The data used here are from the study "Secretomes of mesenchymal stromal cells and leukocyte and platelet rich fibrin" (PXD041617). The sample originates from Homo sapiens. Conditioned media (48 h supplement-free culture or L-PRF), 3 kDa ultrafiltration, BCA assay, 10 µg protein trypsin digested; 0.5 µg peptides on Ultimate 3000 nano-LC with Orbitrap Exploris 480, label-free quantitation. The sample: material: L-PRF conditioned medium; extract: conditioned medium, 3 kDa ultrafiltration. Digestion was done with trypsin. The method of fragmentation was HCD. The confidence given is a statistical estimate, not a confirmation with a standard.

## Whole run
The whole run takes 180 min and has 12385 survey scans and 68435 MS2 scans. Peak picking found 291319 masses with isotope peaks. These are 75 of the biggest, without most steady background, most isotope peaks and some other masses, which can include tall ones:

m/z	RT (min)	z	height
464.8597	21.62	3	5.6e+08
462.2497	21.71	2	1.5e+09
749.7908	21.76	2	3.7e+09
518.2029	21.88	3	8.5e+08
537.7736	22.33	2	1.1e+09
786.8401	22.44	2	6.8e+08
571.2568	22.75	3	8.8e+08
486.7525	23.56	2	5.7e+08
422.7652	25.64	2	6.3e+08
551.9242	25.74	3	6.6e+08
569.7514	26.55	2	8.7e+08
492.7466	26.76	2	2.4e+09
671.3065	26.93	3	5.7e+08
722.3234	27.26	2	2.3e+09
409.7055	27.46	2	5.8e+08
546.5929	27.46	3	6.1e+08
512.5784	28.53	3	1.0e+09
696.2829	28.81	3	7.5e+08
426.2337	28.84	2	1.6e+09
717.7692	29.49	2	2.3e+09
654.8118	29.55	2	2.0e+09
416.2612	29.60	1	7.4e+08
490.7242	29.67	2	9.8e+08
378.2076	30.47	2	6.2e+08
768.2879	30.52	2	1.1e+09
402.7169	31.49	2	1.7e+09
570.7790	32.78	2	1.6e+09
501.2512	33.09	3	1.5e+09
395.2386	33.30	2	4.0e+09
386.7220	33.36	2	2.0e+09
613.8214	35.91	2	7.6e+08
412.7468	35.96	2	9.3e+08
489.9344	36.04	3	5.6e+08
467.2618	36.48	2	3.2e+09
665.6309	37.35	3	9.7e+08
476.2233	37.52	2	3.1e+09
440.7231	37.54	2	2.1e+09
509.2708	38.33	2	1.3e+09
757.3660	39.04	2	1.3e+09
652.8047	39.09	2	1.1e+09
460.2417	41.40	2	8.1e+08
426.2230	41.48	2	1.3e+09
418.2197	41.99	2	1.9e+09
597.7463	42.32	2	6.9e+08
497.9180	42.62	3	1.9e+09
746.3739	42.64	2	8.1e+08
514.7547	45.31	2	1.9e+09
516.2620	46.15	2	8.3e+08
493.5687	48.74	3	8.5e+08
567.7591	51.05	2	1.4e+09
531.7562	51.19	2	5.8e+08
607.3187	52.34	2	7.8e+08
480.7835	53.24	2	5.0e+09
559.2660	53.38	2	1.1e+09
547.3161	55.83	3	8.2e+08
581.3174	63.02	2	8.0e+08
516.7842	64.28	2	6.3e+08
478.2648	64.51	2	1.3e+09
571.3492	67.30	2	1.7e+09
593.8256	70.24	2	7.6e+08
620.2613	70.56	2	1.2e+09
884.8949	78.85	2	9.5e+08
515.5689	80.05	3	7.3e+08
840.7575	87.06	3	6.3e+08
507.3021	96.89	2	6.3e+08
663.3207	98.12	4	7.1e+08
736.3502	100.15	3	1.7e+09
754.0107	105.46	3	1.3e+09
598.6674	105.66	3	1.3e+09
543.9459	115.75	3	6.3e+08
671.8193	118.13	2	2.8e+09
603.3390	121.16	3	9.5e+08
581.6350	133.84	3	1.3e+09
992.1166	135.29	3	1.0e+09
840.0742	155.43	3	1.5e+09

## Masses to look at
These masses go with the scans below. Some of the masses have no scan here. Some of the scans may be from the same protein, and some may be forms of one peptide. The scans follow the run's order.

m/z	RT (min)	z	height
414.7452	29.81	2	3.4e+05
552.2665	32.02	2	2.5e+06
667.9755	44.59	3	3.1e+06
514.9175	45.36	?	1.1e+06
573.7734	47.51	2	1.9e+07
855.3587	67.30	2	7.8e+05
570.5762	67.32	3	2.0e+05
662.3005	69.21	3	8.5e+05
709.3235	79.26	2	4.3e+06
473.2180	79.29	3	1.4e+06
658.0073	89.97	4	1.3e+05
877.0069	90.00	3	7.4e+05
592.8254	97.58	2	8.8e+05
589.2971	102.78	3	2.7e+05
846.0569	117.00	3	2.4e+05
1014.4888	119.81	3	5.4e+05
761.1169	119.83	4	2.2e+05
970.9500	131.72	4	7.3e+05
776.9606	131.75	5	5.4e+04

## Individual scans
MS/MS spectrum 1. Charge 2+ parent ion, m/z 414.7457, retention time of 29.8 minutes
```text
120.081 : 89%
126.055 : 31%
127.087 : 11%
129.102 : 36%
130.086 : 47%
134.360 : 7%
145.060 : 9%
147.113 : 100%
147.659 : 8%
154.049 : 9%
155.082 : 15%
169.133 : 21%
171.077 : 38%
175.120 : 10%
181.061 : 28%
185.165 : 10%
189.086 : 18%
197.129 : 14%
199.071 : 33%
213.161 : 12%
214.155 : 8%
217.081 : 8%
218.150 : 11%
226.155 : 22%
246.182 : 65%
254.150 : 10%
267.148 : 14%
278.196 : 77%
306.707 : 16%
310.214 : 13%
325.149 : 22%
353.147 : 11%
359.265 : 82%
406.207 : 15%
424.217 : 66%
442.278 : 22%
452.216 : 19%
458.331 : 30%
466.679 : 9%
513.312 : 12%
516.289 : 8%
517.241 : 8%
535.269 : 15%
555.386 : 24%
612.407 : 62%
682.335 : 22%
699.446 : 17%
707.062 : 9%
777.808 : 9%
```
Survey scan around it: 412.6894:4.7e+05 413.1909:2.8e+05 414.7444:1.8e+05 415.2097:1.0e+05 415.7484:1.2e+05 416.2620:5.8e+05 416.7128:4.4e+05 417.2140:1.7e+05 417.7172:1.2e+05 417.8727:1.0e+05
Best hit: ESGPVLVK (confident, 99%)
Fragment annotation: 147.11 y_1; 359.27 y_3; 278.20 y_5²⁺; 246.18 y_2; 612.41 y_6; 130.09 y_1-NH3; 129.10 y_1-H2O; 199.07 b_2-H2O; 458.33 y_4; 555.39 y_5; 169.13 int. PV-CO; 452.22 b_5-H2O; 189.09 a_2; 699.45 y_7; 306.71 y_6²⁺; 155.08 int. GP; 197.13 int. PV; 310.21 int. PVL; 213.16 int. VL; 127.09 int. GP-CO; 353.15 b_4-H2O; 254.15 int. GPV; 185.17 int. VL-CO; 145.06 int. SG; 217.08 b_2

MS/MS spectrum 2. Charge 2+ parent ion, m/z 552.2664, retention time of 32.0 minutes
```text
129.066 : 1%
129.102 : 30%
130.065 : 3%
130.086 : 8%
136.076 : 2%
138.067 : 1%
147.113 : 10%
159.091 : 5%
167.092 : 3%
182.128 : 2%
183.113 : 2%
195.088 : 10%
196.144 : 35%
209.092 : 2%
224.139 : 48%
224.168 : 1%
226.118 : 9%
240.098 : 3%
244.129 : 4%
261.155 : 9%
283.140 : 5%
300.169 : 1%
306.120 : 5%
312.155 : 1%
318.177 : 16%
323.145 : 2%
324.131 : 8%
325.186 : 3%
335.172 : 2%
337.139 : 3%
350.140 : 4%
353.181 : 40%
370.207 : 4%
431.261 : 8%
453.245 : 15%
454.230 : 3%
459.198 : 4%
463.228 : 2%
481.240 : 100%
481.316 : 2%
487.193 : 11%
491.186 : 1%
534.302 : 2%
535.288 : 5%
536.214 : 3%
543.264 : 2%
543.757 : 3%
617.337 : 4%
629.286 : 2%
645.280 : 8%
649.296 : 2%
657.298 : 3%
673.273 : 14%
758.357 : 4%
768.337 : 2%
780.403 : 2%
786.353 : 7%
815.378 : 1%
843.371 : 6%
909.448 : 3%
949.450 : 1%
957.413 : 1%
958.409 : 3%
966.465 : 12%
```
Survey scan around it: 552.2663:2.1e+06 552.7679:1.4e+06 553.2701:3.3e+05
Best hit: HGEYWLGNK (confident, 99%)
Fragment annotation: 129.10 y_1-H2O; 318.18 y_3; 673.27 b_5; 966.47 y_8; 487.19 b_4; 147.11 y_1; 195.09 b_2; 261.16 y_2; 645.28 a_5; 130.09 y_1-NH3; 431.26 y_4; 324.13 b_3; 786.35 b_6; 843.37 b_7; 159.09 imm W; 306.12 b_3-H2O; 244.13 y_2-NH3; 758.36 a_6; 617.34 y_5; 459.20 a_4; 543.76 parent-NH3²⁺; 536.21 int. GEYW; 909.45 y_7; 337.14 b_5²⁺; 167.09 a_2; 136.08 imm Y; 780.40 y_6; 768.34 b_6-H2O; 543.26 parent-H2O²⁺; 949.45 y_8-NH3; 815.38 a_7; 957.41 b_8; 300.17 y_3-H2O

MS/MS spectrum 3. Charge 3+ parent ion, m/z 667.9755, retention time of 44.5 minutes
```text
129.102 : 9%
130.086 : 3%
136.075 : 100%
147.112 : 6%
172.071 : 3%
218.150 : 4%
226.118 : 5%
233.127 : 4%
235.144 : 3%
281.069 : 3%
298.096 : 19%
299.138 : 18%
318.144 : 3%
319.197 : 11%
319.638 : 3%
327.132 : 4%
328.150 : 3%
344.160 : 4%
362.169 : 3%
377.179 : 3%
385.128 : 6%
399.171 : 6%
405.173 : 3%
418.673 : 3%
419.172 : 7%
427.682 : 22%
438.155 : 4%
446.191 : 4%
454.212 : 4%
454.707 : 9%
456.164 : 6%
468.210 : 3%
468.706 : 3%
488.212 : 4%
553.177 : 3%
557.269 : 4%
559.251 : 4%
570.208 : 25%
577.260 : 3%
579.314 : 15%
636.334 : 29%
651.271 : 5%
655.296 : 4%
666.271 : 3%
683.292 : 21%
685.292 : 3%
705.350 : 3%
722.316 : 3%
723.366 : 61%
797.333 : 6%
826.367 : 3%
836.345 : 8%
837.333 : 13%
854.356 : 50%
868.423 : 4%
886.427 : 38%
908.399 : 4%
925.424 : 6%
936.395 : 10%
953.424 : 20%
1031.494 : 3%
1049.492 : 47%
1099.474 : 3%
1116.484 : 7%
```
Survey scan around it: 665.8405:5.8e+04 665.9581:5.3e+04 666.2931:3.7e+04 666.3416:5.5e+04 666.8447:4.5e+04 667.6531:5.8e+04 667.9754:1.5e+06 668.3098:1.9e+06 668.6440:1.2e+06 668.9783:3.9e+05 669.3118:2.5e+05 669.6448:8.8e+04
Best hit: C[Carbamidomethyl]HSANLNGVYYSGPYTAK (confident, 99%)
Fragment annotation: 136.08 imm Y; 723.37 y_7; 854.36 b_8; 1049.49 y_9; 886.43 y_8; 636.33 y_6; 570.21 b_5; 427.68 b_8²⁺; 683.29 b_6; 953.42 b_9; 298.10 b_2; 299.14 int. YY-CO; 579.31 y_5; 837.33 b_8-NH3; 319.20 y_3; 936.40 b_9-NH3; 129.10 y_1-H2O; 836.35 b_8-H2O; 419.17 b_8-NH3²⁺; 1116.48 b_10; 399.17 b_7²⁺; 925.42 a_9; 797.33 b_7; 385.13 b_3; 456.16 b_4; 147.11 y_1; 218.15 y_2; 344.16 int. PYT-H2O; 655.30 a_6; 438.16 b_4-H2O; 327.13 int. YY; 868.42 y_8-H2O; 418.67 b_8-H2O²⁺; 553.18 b_5-NH3; 468.71 b_9-NH3²⁺; 405.17 int. YSGP; 172.07 int. NG; 468.21 b_9-H2O²⁺; 362.17 int. PYT; 705.35 y_7-H2O; 318.14 int. GPY; 666.27 b_6-NH3; 130.09 y_1-NH3

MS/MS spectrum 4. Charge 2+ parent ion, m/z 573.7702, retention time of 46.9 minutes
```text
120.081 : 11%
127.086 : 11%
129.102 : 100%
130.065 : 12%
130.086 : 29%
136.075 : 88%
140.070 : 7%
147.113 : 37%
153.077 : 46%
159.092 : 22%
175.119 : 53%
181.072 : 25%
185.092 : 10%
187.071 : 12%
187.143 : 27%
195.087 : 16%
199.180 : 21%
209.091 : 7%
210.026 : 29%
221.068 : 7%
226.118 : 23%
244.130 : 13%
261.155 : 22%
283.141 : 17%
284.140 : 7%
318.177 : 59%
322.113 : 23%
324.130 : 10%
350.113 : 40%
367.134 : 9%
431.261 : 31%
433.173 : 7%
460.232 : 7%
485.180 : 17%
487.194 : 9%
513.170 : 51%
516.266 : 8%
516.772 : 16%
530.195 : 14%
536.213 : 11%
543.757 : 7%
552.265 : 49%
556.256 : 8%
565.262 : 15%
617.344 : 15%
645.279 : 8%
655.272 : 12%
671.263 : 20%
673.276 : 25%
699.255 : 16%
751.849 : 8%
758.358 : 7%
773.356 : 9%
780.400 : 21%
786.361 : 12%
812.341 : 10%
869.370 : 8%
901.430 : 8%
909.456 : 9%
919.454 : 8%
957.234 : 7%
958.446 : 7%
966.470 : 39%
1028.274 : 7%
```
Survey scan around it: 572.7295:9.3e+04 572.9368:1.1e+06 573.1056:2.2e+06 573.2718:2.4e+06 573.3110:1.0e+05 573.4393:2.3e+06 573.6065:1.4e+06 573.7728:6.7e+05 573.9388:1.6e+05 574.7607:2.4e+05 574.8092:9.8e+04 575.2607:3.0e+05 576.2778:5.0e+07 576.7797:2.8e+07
Against scan 2, this peptide measures about 43.01 Da heavier. Recurring here: scan 2's y_1, y_2, y_3, y_4, y_5, y_6, y_7 and y_8. Shifted by that mass: scan 2's b_3 to 367.13, b_4 to 530.20.
Best hit: [Carbamyl]-HGEYWLGNK (probable, 90%)
Fragment annotation: 129.10 y_1-H2O; 136.08 imm Y; 318.18 y_3; 153.08 a_1; 966.47 y_8; 147.11 y_1; 431.26 y_4; 130.09 y_1-NH3; 181.07 b_1; 261.16 y_2; 159.09 imm W; 780.40 y_6; 565.26 parent-NH3²⁺; 617.34 y_5; 530.20 b_4; 244.13 y_2-NH3; 536.21 int. GEYW; 367.13 b_3; 909.46 y_7

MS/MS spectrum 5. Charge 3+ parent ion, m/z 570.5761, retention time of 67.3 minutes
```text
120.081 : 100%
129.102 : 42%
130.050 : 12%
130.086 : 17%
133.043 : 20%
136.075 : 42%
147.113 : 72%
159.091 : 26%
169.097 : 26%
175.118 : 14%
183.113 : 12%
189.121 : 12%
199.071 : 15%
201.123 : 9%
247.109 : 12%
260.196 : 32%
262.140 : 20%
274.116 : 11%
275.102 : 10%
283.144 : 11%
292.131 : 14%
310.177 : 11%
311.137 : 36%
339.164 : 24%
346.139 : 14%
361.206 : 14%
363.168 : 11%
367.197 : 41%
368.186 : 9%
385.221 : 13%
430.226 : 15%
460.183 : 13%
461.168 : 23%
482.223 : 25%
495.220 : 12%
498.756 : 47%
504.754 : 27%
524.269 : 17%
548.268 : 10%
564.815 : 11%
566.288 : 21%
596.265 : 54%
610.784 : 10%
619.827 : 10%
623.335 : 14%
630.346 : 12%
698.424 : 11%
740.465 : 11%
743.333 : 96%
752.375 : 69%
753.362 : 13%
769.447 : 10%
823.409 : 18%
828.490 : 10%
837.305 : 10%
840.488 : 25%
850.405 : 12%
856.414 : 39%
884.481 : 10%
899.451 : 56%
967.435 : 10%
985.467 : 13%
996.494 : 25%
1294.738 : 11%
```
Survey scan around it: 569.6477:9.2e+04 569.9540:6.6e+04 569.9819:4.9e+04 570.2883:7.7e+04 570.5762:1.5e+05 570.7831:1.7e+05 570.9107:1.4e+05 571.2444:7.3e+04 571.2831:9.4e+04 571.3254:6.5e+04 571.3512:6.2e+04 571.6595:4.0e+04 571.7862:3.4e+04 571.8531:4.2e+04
Best hit: QYADC[Carbamidomethyl]SEIFNDGYK (confident, 99%)
Fragment annotation: 120.08 imm F; 743.33 y_6; 147.11 y_1; 596.27 y_5; 136.08 imm Y; 129.10 y_1-H2O; 367.20 y_3; 856.41 y_7; 482.22 y_4; 461.17 b_4-NH3; 133.04 imm C(cam); 130.09 y_1-NH3; 346.14 b_3-NH3; 292.13 b_2; 460.18 b_4-H2O; 985.47 y_8; 274.12 b_2-H2O; 310.18 y_2; 363.17 b_3; 967.44 y_8-H2O; 275.10 b_2-NH3

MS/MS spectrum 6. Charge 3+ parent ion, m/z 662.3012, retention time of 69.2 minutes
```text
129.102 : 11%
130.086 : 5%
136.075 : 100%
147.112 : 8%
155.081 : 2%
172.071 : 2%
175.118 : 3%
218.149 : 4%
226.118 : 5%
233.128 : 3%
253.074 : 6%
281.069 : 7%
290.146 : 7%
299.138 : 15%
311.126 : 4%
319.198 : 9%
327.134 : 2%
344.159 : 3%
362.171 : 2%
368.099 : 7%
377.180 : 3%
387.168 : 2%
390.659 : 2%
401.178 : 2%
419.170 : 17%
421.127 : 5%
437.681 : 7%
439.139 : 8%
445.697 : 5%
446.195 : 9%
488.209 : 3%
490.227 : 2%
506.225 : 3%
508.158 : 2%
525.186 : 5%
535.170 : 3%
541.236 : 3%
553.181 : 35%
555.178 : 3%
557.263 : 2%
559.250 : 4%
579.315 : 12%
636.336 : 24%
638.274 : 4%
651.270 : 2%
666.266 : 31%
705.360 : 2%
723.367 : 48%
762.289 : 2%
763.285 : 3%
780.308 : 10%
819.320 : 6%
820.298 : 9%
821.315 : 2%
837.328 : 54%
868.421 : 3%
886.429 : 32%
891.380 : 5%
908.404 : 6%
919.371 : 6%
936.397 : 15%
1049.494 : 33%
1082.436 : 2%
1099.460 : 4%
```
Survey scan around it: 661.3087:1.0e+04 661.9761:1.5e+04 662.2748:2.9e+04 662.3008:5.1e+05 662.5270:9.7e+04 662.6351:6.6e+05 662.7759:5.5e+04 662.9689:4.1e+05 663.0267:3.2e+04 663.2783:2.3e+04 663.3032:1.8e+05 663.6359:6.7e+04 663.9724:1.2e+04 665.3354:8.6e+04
Relative to scan 3, this peptide measures about 17.02 Da lighter. Recurring here: scan 3's y_1, y_2, y_3, y_5, y_6, y_7, y_8 and y_9. Shifted by that mass: scan 3's b_2 to 281.07, b_3 to 368.10, b_4 to 439.14, b_5 to 553.18, b_6 to 666.27.
Best hit: C[Pyro-carbamidomethyl]HSANLNGVYYSGPYTAK (likely, 75%)
Fragment annotation: 136.08 imm Y; 837.33 b_8; 723.37 y_7; 553.18 b_5; 1049.49 y_9; 886.43 y_8; 666.27 b_6; 636.34 y_6; 419.17 b_8²⁺; 936.40 b_9; 299.14 int. YY-CO; 579.32 y_5; 129.10 y_1-H2O; 780.31 b_7; 319.20 y_3; 820.30 b_8-NH3; 147.11 y_1; 439.14 b_4; 281.07 b_2; 368.10 b_3; 919.37 b_9-NH3; 908.40 a_9; 819.32 b_8-H2O; 253.07 a_2; 130.09 y_1-NH3; 421.13 b_4-H2O; 525.19 a_5; 638.27 a_6; 218.15 y_2; 1099.46 b_10; 535.17 b_5-H2O; 344.16 int. PYT-H2O; 868.42 y_8-H2O; 763.29 b_7-NH3; 362.17 int. PYT; 705.36 y_7-H2O; 327.13 int. YY; 390.66 b_7²⁺; 155.08 int. GP; 762.29 b_7-H2O; 1082.44 b_10-NH3; 172.07 int. NG

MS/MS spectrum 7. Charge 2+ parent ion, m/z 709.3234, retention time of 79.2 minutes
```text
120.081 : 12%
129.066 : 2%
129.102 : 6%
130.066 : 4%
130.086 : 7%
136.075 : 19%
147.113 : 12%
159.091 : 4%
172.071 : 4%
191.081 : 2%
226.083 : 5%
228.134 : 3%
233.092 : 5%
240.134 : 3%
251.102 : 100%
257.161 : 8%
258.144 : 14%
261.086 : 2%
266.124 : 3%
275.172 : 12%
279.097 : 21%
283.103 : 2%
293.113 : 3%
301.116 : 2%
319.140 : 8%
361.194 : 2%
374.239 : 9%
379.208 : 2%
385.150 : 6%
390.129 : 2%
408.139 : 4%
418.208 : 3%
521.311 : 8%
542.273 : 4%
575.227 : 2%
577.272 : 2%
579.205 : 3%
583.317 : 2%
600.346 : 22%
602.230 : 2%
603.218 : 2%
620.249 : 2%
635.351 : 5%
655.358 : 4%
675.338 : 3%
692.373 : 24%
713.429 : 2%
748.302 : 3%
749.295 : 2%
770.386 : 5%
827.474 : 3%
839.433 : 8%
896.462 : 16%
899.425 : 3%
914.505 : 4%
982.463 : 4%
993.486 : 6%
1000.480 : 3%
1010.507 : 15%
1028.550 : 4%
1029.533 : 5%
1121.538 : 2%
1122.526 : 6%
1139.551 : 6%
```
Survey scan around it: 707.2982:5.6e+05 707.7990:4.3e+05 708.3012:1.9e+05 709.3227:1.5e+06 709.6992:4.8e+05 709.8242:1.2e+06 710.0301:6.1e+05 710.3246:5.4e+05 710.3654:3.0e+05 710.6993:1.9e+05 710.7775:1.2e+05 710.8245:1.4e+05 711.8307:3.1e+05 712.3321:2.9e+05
Best hit: DYENGFGNFVQK (confident, 99%)
Fragment annotation: 251.10 a_2; 692.37 y_6; 279.10 b_2; 136.08 imm Y; 896.46 y_8; 1010.51 y_9; 258.14 y_2-NH3; 275.17 y_2; 120.08 imm F; 147.11 y_1; 374.24 y_3; 521.31 y_4; 319.14 int. NGF; 257.16 y_2-H2O; 839.43 y_7; 130.09 y_1-NH3; 1139.55 y_10; 993.49 y_9-NH3; 129.10 y_1-H2O; 1122.53 y_10-NH3; 635.35 y_5; 408.14 b_3; 172.07 int. NG; 418.21 int. GNFV; 579.21 b_5; 228.13 int. VQ; 293.11 int. YE; 261.09 b_2-H2O; 1121.54 y_10-H2O; 283.10 int. ENG-H2O; 301.12 int. ENG; 390.13 b_3-H2O
Probable second peptide in the scan: HQLYIDETVNSNIPTNLR, 3+, precursor 709.70. Ions: 266.12 b_2; 379.21 b_3; 542.27 b_4; 600.35 y_5; 655.36 b_5; 713.43 y_6; 770.39 b_6; 827.47 y_7; 899.43 b_7; 914.51 y_8; 1000.48 b_8; 1028.55 y_9

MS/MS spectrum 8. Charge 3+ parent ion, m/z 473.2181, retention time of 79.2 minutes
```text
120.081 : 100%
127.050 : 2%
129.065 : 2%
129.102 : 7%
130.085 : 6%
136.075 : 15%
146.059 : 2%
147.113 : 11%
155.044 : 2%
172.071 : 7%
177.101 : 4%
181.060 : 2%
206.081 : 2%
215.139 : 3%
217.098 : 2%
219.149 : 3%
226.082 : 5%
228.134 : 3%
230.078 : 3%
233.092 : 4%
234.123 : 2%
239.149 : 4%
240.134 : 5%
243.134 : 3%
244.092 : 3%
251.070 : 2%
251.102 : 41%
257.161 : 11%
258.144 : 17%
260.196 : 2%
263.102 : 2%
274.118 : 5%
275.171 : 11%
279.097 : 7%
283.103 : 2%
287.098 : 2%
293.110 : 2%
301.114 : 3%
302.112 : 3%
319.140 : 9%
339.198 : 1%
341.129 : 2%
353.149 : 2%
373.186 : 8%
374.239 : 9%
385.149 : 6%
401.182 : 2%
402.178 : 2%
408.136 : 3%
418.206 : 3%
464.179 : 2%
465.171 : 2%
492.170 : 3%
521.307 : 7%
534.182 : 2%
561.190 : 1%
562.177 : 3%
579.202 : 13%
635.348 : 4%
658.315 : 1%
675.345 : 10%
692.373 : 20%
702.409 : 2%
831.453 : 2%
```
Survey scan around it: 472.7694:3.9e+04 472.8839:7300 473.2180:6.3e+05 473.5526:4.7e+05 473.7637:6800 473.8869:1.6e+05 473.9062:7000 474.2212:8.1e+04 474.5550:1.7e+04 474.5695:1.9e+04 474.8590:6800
The same neutral mass as scan 7, in a different charge state and at about the same time. Recurring here: that scan's b_3, b_5, y_1, y_2, y_3, y_4, y_5 and y_6.
Best hit: DYENGFGNFVQK (confident, 99%)
Fragment annotation: 120.08 imm F; 251.10 a_2; 692.37 y_6; 258.14 y_2-NH3; 136.08 imm Y; 579.20 b_5; 275.17 y_2; 147.11 y_1; 257.16 y_2-H2O; 675.35 y_6-NH3; 374.24 y_3; 319.14 int. NGF; 172.07 int. NG; 129.10 y_1-H2O; 521.31 y_4; 279.10 b_2; 130.09 y_1-NH3; 226.08 int. EN-H2O; 635.35 y_5; 301.11 int. ENG; 408.14 b_3; 228.13 int. VQ; 244.09 int. EN; 418.21 int. GNFV; 562.18 b_5-NH3; 283.10 int. ENG-H2O; 464.18 int. YENG; 293.11 int. YE; 561.19 b_5-H2O

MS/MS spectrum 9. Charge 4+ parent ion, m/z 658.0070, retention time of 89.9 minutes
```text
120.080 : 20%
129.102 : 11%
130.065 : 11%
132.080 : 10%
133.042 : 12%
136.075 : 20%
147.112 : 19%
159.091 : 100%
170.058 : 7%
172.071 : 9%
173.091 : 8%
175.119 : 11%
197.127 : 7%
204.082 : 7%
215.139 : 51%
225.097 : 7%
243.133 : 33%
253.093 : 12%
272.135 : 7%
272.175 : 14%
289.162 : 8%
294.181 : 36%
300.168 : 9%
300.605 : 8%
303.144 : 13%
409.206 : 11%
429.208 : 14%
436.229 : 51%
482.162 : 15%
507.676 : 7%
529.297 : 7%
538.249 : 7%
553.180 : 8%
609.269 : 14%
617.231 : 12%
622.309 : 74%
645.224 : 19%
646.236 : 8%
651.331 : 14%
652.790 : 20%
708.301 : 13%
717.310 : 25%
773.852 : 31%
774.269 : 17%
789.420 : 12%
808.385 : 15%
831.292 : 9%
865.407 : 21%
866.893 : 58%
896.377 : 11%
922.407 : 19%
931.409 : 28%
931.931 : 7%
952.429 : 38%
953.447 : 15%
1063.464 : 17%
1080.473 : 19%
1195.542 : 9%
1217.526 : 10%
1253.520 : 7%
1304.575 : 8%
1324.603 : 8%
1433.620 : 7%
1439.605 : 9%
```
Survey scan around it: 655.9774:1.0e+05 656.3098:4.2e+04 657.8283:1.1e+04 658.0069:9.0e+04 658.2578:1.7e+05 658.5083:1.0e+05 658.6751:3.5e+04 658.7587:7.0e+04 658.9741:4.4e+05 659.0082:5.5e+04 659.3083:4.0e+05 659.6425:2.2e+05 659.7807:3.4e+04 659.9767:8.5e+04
Best hit: DHDNYEGNC[Carbamidomethyl]AEEDQSGWWFNR (confident, 99%)
Fragment annotation: 159.09 imm W; 622.31 y_4; 436.23 y_3; 952.43 y_7; 865.41 y_6; 136.08 imm Y; 120.08 imm F; 645.22 b_5; 1063.46 y_8-NH3; 774.27 b_6; 808.39 y_5; 482.16 b_4; 303.14 y_4-NH3²⁺; 253.09 b_2; 133.04 imm C(cam); 617.23 a_5; 175.12 y_1; 831.29 b_7; 172.07 int. GN; 289.16 y_2; 553.18 b_9²⁺; 225.10 a_2; 272.14 y_2-NH3
Probable second peptide in the scan: IEWLESHQDADIEDFK, 3+, precursor 658.97. Ions: 147.11 y_1; 243.13 b_2; 294.18 y_2; 409.21 y_3; 538.25 y_4; 651.33 y_5; 1304.58 y_11; 1433.62 y_12

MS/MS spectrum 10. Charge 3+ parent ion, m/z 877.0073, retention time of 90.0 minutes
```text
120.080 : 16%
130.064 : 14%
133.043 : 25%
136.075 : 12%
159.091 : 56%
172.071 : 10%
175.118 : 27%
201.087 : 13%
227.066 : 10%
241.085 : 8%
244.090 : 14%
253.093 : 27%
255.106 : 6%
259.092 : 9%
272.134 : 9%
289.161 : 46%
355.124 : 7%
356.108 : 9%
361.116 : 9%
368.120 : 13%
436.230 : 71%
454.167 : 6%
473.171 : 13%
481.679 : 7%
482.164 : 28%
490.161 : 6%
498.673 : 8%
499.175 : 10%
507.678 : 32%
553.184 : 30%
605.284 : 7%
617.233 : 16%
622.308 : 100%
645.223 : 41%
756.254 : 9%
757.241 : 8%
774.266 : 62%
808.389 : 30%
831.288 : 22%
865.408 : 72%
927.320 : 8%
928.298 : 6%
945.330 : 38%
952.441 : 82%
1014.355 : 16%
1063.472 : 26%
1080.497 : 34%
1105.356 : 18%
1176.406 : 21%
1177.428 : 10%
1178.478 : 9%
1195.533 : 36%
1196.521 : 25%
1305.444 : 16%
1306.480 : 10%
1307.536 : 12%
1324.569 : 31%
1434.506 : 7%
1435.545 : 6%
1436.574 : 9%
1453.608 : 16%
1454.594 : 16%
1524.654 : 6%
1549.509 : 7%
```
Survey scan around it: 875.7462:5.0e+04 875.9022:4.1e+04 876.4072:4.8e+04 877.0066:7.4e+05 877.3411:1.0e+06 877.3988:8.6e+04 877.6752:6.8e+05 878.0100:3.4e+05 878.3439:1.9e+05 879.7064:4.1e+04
The same neutral mass as scan 9, in a different charge state and at about the same time. Shared peaks include that scan's b_9²⁺, y_1, y_2, y_3, y_4, y_5, y_6 and y_7.
Best hit: DHDNYEGNC[Carbamidomethyl]AEEDQSGWWFNR (confident, 98%)
Fragment annotation: 622.31 y_4; 952.44 y_7; 865.41 y_6; 436.23 y_3; 774.27 b_6; 159.09 imm W; 289.16 y_2; 645.22 b_5; 945.33 b_8; 1195.53 y_9; 1080.50 y_8; 1324.57 y_10; 808.39 y_5; 553.18 b_9²⁺; 482.16 b_4; 175.12 y_1; 253.09 b_2; 1063.47 y_8-NH3; 133.04 imm C(cam); 831.29 b_7; 1176.41 b_10; 1105.36 b_9; 120.08 imm F; 1305.44 b_11; 1453.61 y_11; 617.23 a_5; 244.09 int. DQ; 473.17 b_8²⁺; 368.12 b_3; 201.09 int. AE; 136.08 imm Y; 1307.54 y_10-NH3; 172.07 int. GN; 272.13 y_2-NH3; 259.09 int. EE; 1436.57 y_11-NH3; 361.12 int. C[Carbamidomethyl]AE; 756.25 b_6-H2O; 927.32 b_8-H2O; 757.24 b_6-NH3; 1549.51 b_13; 605.28 y_4-NH3; 454.17 a_4; 490.16 int. C[Carbamidomethyl]AEE; 1524.65 y_12; 928.30 b_8-NH3

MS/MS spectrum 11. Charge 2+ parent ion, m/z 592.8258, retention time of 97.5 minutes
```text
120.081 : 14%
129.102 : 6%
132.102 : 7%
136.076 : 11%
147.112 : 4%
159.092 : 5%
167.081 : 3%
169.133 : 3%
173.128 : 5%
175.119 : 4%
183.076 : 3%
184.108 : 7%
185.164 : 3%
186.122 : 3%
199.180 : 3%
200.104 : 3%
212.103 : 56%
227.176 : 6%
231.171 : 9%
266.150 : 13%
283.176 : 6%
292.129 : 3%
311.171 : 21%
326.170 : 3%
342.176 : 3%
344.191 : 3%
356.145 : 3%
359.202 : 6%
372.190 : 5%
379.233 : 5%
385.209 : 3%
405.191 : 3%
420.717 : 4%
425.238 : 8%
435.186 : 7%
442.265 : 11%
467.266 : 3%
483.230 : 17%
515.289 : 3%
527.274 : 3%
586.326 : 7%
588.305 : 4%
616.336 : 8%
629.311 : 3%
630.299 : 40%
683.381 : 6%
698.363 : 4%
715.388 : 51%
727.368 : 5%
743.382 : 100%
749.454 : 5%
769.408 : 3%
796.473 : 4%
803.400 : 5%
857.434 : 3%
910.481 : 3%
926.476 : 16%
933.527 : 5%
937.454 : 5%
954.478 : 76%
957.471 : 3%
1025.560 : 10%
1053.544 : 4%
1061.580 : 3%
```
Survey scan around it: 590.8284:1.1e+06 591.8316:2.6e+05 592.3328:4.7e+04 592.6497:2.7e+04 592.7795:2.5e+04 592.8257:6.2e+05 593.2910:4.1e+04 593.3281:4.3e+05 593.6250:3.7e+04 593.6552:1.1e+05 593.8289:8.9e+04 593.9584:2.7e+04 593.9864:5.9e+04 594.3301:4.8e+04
Best hit: RPNDFIPNVI (confident, 99%)
Fragment annotation: 743.38 b_6; 954.48 b_8; 212.10 int. PN; 715.39 a_6; 630.30 b_5; 311.17 int. PNV; 483.23 b_4; 120.08 imm F; 442.27 y_4; 231.17 y_2; 425.24 y_4-NH3; 132.10 y_1; 184.11 int. PN-CO; 372.19 b_6²⁺; 937.45 b_8-NH3; 420.72 b_7²⁺; 1053.54 b_9; 527.27 b_9²⁺

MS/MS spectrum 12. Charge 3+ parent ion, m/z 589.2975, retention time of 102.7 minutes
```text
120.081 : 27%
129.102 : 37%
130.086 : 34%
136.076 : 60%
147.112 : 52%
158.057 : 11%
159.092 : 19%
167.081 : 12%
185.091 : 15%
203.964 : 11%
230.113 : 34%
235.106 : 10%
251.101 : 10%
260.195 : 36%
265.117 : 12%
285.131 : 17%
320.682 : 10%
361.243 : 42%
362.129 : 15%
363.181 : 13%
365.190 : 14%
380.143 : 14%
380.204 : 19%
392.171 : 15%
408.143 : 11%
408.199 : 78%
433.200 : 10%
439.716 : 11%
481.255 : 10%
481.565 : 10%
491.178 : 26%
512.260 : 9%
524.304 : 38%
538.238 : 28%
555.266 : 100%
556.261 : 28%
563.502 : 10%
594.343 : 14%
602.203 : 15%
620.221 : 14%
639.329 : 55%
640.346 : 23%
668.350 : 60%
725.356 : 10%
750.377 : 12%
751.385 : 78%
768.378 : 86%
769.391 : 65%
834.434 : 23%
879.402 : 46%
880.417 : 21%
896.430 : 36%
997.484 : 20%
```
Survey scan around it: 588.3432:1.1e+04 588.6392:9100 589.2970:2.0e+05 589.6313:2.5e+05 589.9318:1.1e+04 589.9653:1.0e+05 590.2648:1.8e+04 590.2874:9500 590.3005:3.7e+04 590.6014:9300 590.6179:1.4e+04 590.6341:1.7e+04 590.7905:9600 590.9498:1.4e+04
Best hit: [Carbamyl]-NLHFLTTQEDYTLK (likely, 80%)
Fragment annotation: 555.27 b_4; 768.38 y_6; 751.39 b_6-H2O; 408.20 b_3; 769.39 b_6; 136.08 imm Y; 668.35 b_5; 639.33 y_5; 147.11 y_1; 879.40 y_7-NH3; 361.24 y_3; 524.30 y_4; 129.10 y_1-H2O; 896.43 y_7; 260.20 y_2; 230.11 int. TQ; 130.09 y_1-NH3; 538.24 b_4-NH3; 120.08 imm F; 997.48 y_8; 380.20 a_3; 380.14 int. DYT; 265.12 int. YT; 750.38 y_6-H2O; 439.72 y_7-H2O²⁺; 158.06 b_1

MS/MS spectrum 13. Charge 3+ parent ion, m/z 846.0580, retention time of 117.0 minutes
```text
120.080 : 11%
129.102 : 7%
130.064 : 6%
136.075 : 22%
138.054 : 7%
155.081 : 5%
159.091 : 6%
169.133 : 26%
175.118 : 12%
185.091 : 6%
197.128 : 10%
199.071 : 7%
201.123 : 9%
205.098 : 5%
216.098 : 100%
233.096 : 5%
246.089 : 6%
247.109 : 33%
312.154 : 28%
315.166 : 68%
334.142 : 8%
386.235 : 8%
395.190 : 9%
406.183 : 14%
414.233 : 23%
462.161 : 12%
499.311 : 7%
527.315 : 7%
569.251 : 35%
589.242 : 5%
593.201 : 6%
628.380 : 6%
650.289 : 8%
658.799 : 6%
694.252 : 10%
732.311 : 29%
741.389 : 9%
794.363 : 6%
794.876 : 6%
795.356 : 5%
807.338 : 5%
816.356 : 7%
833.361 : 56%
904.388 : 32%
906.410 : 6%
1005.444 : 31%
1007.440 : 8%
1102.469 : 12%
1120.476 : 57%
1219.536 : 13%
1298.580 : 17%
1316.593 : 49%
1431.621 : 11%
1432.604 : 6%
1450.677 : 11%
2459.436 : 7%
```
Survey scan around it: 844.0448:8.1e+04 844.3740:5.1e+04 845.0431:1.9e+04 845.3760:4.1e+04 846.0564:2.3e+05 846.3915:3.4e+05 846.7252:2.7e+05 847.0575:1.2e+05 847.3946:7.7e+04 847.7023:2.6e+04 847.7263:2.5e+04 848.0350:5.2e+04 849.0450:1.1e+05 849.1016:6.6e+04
Best hit: SQVVLTMTNMDPVDTATYYC[Carbamidomethyl]AR (confident, 99%)
Fragment annotation: 216.10 b_2; 315.17 b_3; 1120.48 y_9; 833.36 y_6; 1316.59 y_11; 569.25 y_4; 904.39 y_7; 1005.44 y_8; 732.31 y_5; 312.15 int. DPV; 169.13 int. PV-CO; 414.23 b_4; 136.08 imm Y; 1298.58 y_11-H2O; 406.18 y_3; 1219.54 y_10; 1102.47 y_9-H2O; 462.16 int. TNMD; 175.12 y_1; 1431.62 y_12; 197.13 int. PV; 741.39 b_7-H2O; 334.14 int. TMT; 650.29 y_11-NH3²⁺; 527.32 b_5; 199.07 b_2-NH3; 246.09 int. NM; 658.80 y_11²⁺; 233.10 int. TM

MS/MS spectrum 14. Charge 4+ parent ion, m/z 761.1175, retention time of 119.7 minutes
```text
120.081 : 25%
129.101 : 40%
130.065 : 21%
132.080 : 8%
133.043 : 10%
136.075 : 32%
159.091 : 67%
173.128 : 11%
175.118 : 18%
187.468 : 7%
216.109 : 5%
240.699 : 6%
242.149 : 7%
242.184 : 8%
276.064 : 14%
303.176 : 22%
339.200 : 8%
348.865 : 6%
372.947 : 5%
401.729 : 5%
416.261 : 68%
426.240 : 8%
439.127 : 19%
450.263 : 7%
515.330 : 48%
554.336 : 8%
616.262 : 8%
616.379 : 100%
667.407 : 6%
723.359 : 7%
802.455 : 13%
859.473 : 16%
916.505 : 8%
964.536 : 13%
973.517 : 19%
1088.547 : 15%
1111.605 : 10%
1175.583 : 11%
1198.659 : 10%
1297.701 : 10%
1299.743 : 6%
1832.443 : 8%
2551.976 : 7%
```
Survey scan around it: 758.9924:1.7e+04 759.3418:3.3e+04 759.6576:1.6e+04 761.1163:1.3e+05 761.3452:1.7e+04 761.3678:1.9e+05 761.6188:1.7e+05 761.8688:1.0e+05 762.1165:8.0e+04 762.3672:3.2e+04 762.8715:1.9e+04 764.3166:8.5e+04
Best hit: IKPLQSPAEFSVYC[Carbamidomethyl]DMSDGGGWTVIQR (confident, 98%)
Fragment annotation: 616.38 y_5; 416.26 y_3; 159.09 imm W; 515.33 y_4; 136.08 imm Y; 120.08 imm F; 303.18 y_2; 973.52 y_9; 439.13 int. YC[Carbamidomethyl]D; 175.12 y_1; 859.47 y_7; 1088.55 y_10; 276.06 int. C[Carbamidomethyl]D; 802.46 y_6; 964.54 b_9; 1175.58 y_11; 1198.66 b_11; 1111.61 b_10; 133.04 imm C(cam); 1297.70 b_12; 242.18 b_2; 339.20 int. PLQ; 916.51 y_8; 242.15 int. LQ; 667.41 b_6; 401.73 y_6²⁺

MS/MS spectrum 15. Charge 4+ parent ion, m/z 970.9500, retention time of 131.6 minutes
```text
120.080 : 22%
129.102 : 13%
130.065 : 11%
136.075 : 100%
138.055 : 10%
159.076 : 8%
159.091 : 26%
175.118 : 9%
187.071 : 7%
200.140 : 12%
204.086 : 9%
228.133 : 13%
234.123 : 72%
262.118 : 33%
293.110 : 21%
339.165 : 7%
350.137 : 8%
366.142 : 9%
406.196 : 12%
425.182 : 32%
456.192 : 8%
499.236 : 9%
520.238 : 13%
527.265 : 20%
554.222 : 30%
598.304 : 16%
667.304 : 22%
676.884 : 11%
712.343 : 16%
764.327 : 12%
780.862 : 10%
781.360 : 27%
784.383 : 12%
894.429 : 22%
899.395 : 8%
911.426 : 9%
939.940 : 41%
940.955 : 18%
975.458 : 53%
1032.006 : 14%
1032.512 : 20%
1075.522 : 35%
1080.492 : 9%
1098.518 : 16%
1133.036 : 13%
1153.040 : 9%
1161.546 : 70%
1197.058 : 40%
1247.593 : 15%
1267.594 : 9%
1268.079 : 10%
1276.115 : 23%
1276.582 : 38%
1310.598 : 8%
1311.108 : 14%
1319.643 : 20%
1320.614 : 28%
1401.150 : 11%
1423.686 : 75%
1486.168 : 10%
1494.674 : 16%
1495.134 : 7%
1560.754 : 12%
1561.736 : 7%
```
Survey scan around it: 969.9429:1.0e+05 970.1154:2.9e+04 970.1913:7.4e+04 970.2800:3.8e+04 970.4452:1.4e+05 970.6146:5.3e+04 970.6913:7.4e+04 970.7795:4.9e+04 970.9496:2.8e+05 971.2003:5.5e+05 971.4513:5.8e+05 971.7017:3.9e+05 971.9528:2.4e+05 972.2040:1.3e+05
Best hit: NFYELNIGEYSGTAGDSLAGNFHPEVQWWASHQR (confident, 99%)
Fragment annotation: 136.08 imm Y; 1423.69 y_11; 234.12 a_2; 1161.55 y_20²⁺; 975.46 y_16²⁺; 939.94 y_15²⁺; 1197.06 y_21²⁺; 1075.52 y_18²⁺; 262.12 b_2; 425.18 b_3; 554.22 b_4; 781.36 b_6; 159.09 imm W; 1276.12 y_23²⁺; 894.43 b_7; 667.30 b_5; 120.08 imm F; 293.11 int. YE; 527.27 y_4; 1032.51 y_17²⁺ 13C; 712.34 y_11²⁺; 598.30 y_5; 1098.52 y_8; 1247.59 y_22²⁺; 1311.11 y_24-NH3²⁺; 1032.01 y_17²⁺; 1133.04 y_19²⁺; 228.13 int. LN; 520.24 int. YELN; 406.20 int. YEL; 200.14 int. LN-CO; 1560.75 y_12; 764.33 b_6-NH3; 784.38 y_6; 1401.15 y_25²⁺; 780.86 y_12²⁺; 911.43 y_14²⁺; 1080.49 b_9; 175.12 y_1; 1267.59 y_23-NH3²⁺; 1153.04 y_20-NH3²⁺; 1310.60 y_24-H2O²⁺; 159.08 int. GT; 187.07 int. GE

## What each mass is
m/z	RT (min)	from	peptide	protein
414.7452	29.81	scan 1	ESGPVLVK	IGHV2-26
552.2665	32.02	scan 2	HGEYWLGNK	FGL1
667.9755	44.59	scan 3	C[Carbamidomethyl]HSANLNGVYYSGPYTAK	FGL1
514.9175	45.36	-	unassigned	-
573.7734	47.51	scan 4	[Carbamyl]-HGEYWLGNK	FGL1
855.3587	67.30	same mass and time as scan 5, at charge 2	QYADC[Carbamidomethyl]SEIFNDGYK	FGL1
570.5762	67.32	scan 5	QYADC[Carbamidomethyl]SEIFNDGYK	FGL1
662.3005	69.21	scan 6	C[Pyro-carbamidomethyl]HSANLNGVYYSGPYTAK (uncertain)	FGL1, if the peptide is right
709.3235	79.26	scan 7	DYENGFGNFVQK	FGL1
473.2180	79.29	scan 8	DYENGFGNFVQK	FGL1
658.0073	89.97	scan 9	DHDNYEGNC[Carbamidomethyl]AEEDQSGWWFNR	FGL1
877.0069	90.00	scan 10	DHDNYEGNC[Carbamidomethyl]AEEDQSGWWFNR	FGL1
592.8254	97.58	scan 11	RPNDFIPNVI	FGL1
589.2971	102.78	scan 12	[Carbamyl]-NLHFLTTQEDYTLK (uncertain)	FGL1, if the peptide is right
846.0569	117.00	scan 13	SQVVLTMTNMDPVDTATYYC[Carbamidomethyl]AR	IGHV2-26
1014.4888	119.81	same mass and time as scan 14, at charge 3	IKPLQSPAEFSVYC[Carbamidomethyl]DMSDGGGWTVIQR	FGL1
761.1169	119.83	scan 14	IKPLQSPAEFSVYC[Carbamidomethyl]DMSDGGGWTVIQR	FGL1
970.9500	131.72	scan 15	NFYELNIGEYSGTAGDSLAGNFHPEVQWWASHQR	FGL1
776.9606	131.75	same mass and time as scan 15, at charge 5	NFYELNIGEYSGTAGDSLAGNFHPEVQWWASHQR	FGL1

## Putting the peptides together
- Scans 1 and 13: 2 peptides of Immunoglobulin heavy variable 2-26 (IGHV2-26, A0A0B4J1V2). These scans cover residues 25-32 and 97-118 of its 119 residues.
- Scans 2, 3, 4, 5, 7, 8, 9, 10, 11, 14 and 15: 8 peptides of Fibrinogen-like protein 1 (FGL1, Q08830). These scans cover residues 79-92, 99-125, 139-159, 198-231, 240-278 and 303-312 of its 312 residues. Scans 6 and 12 may belong here too.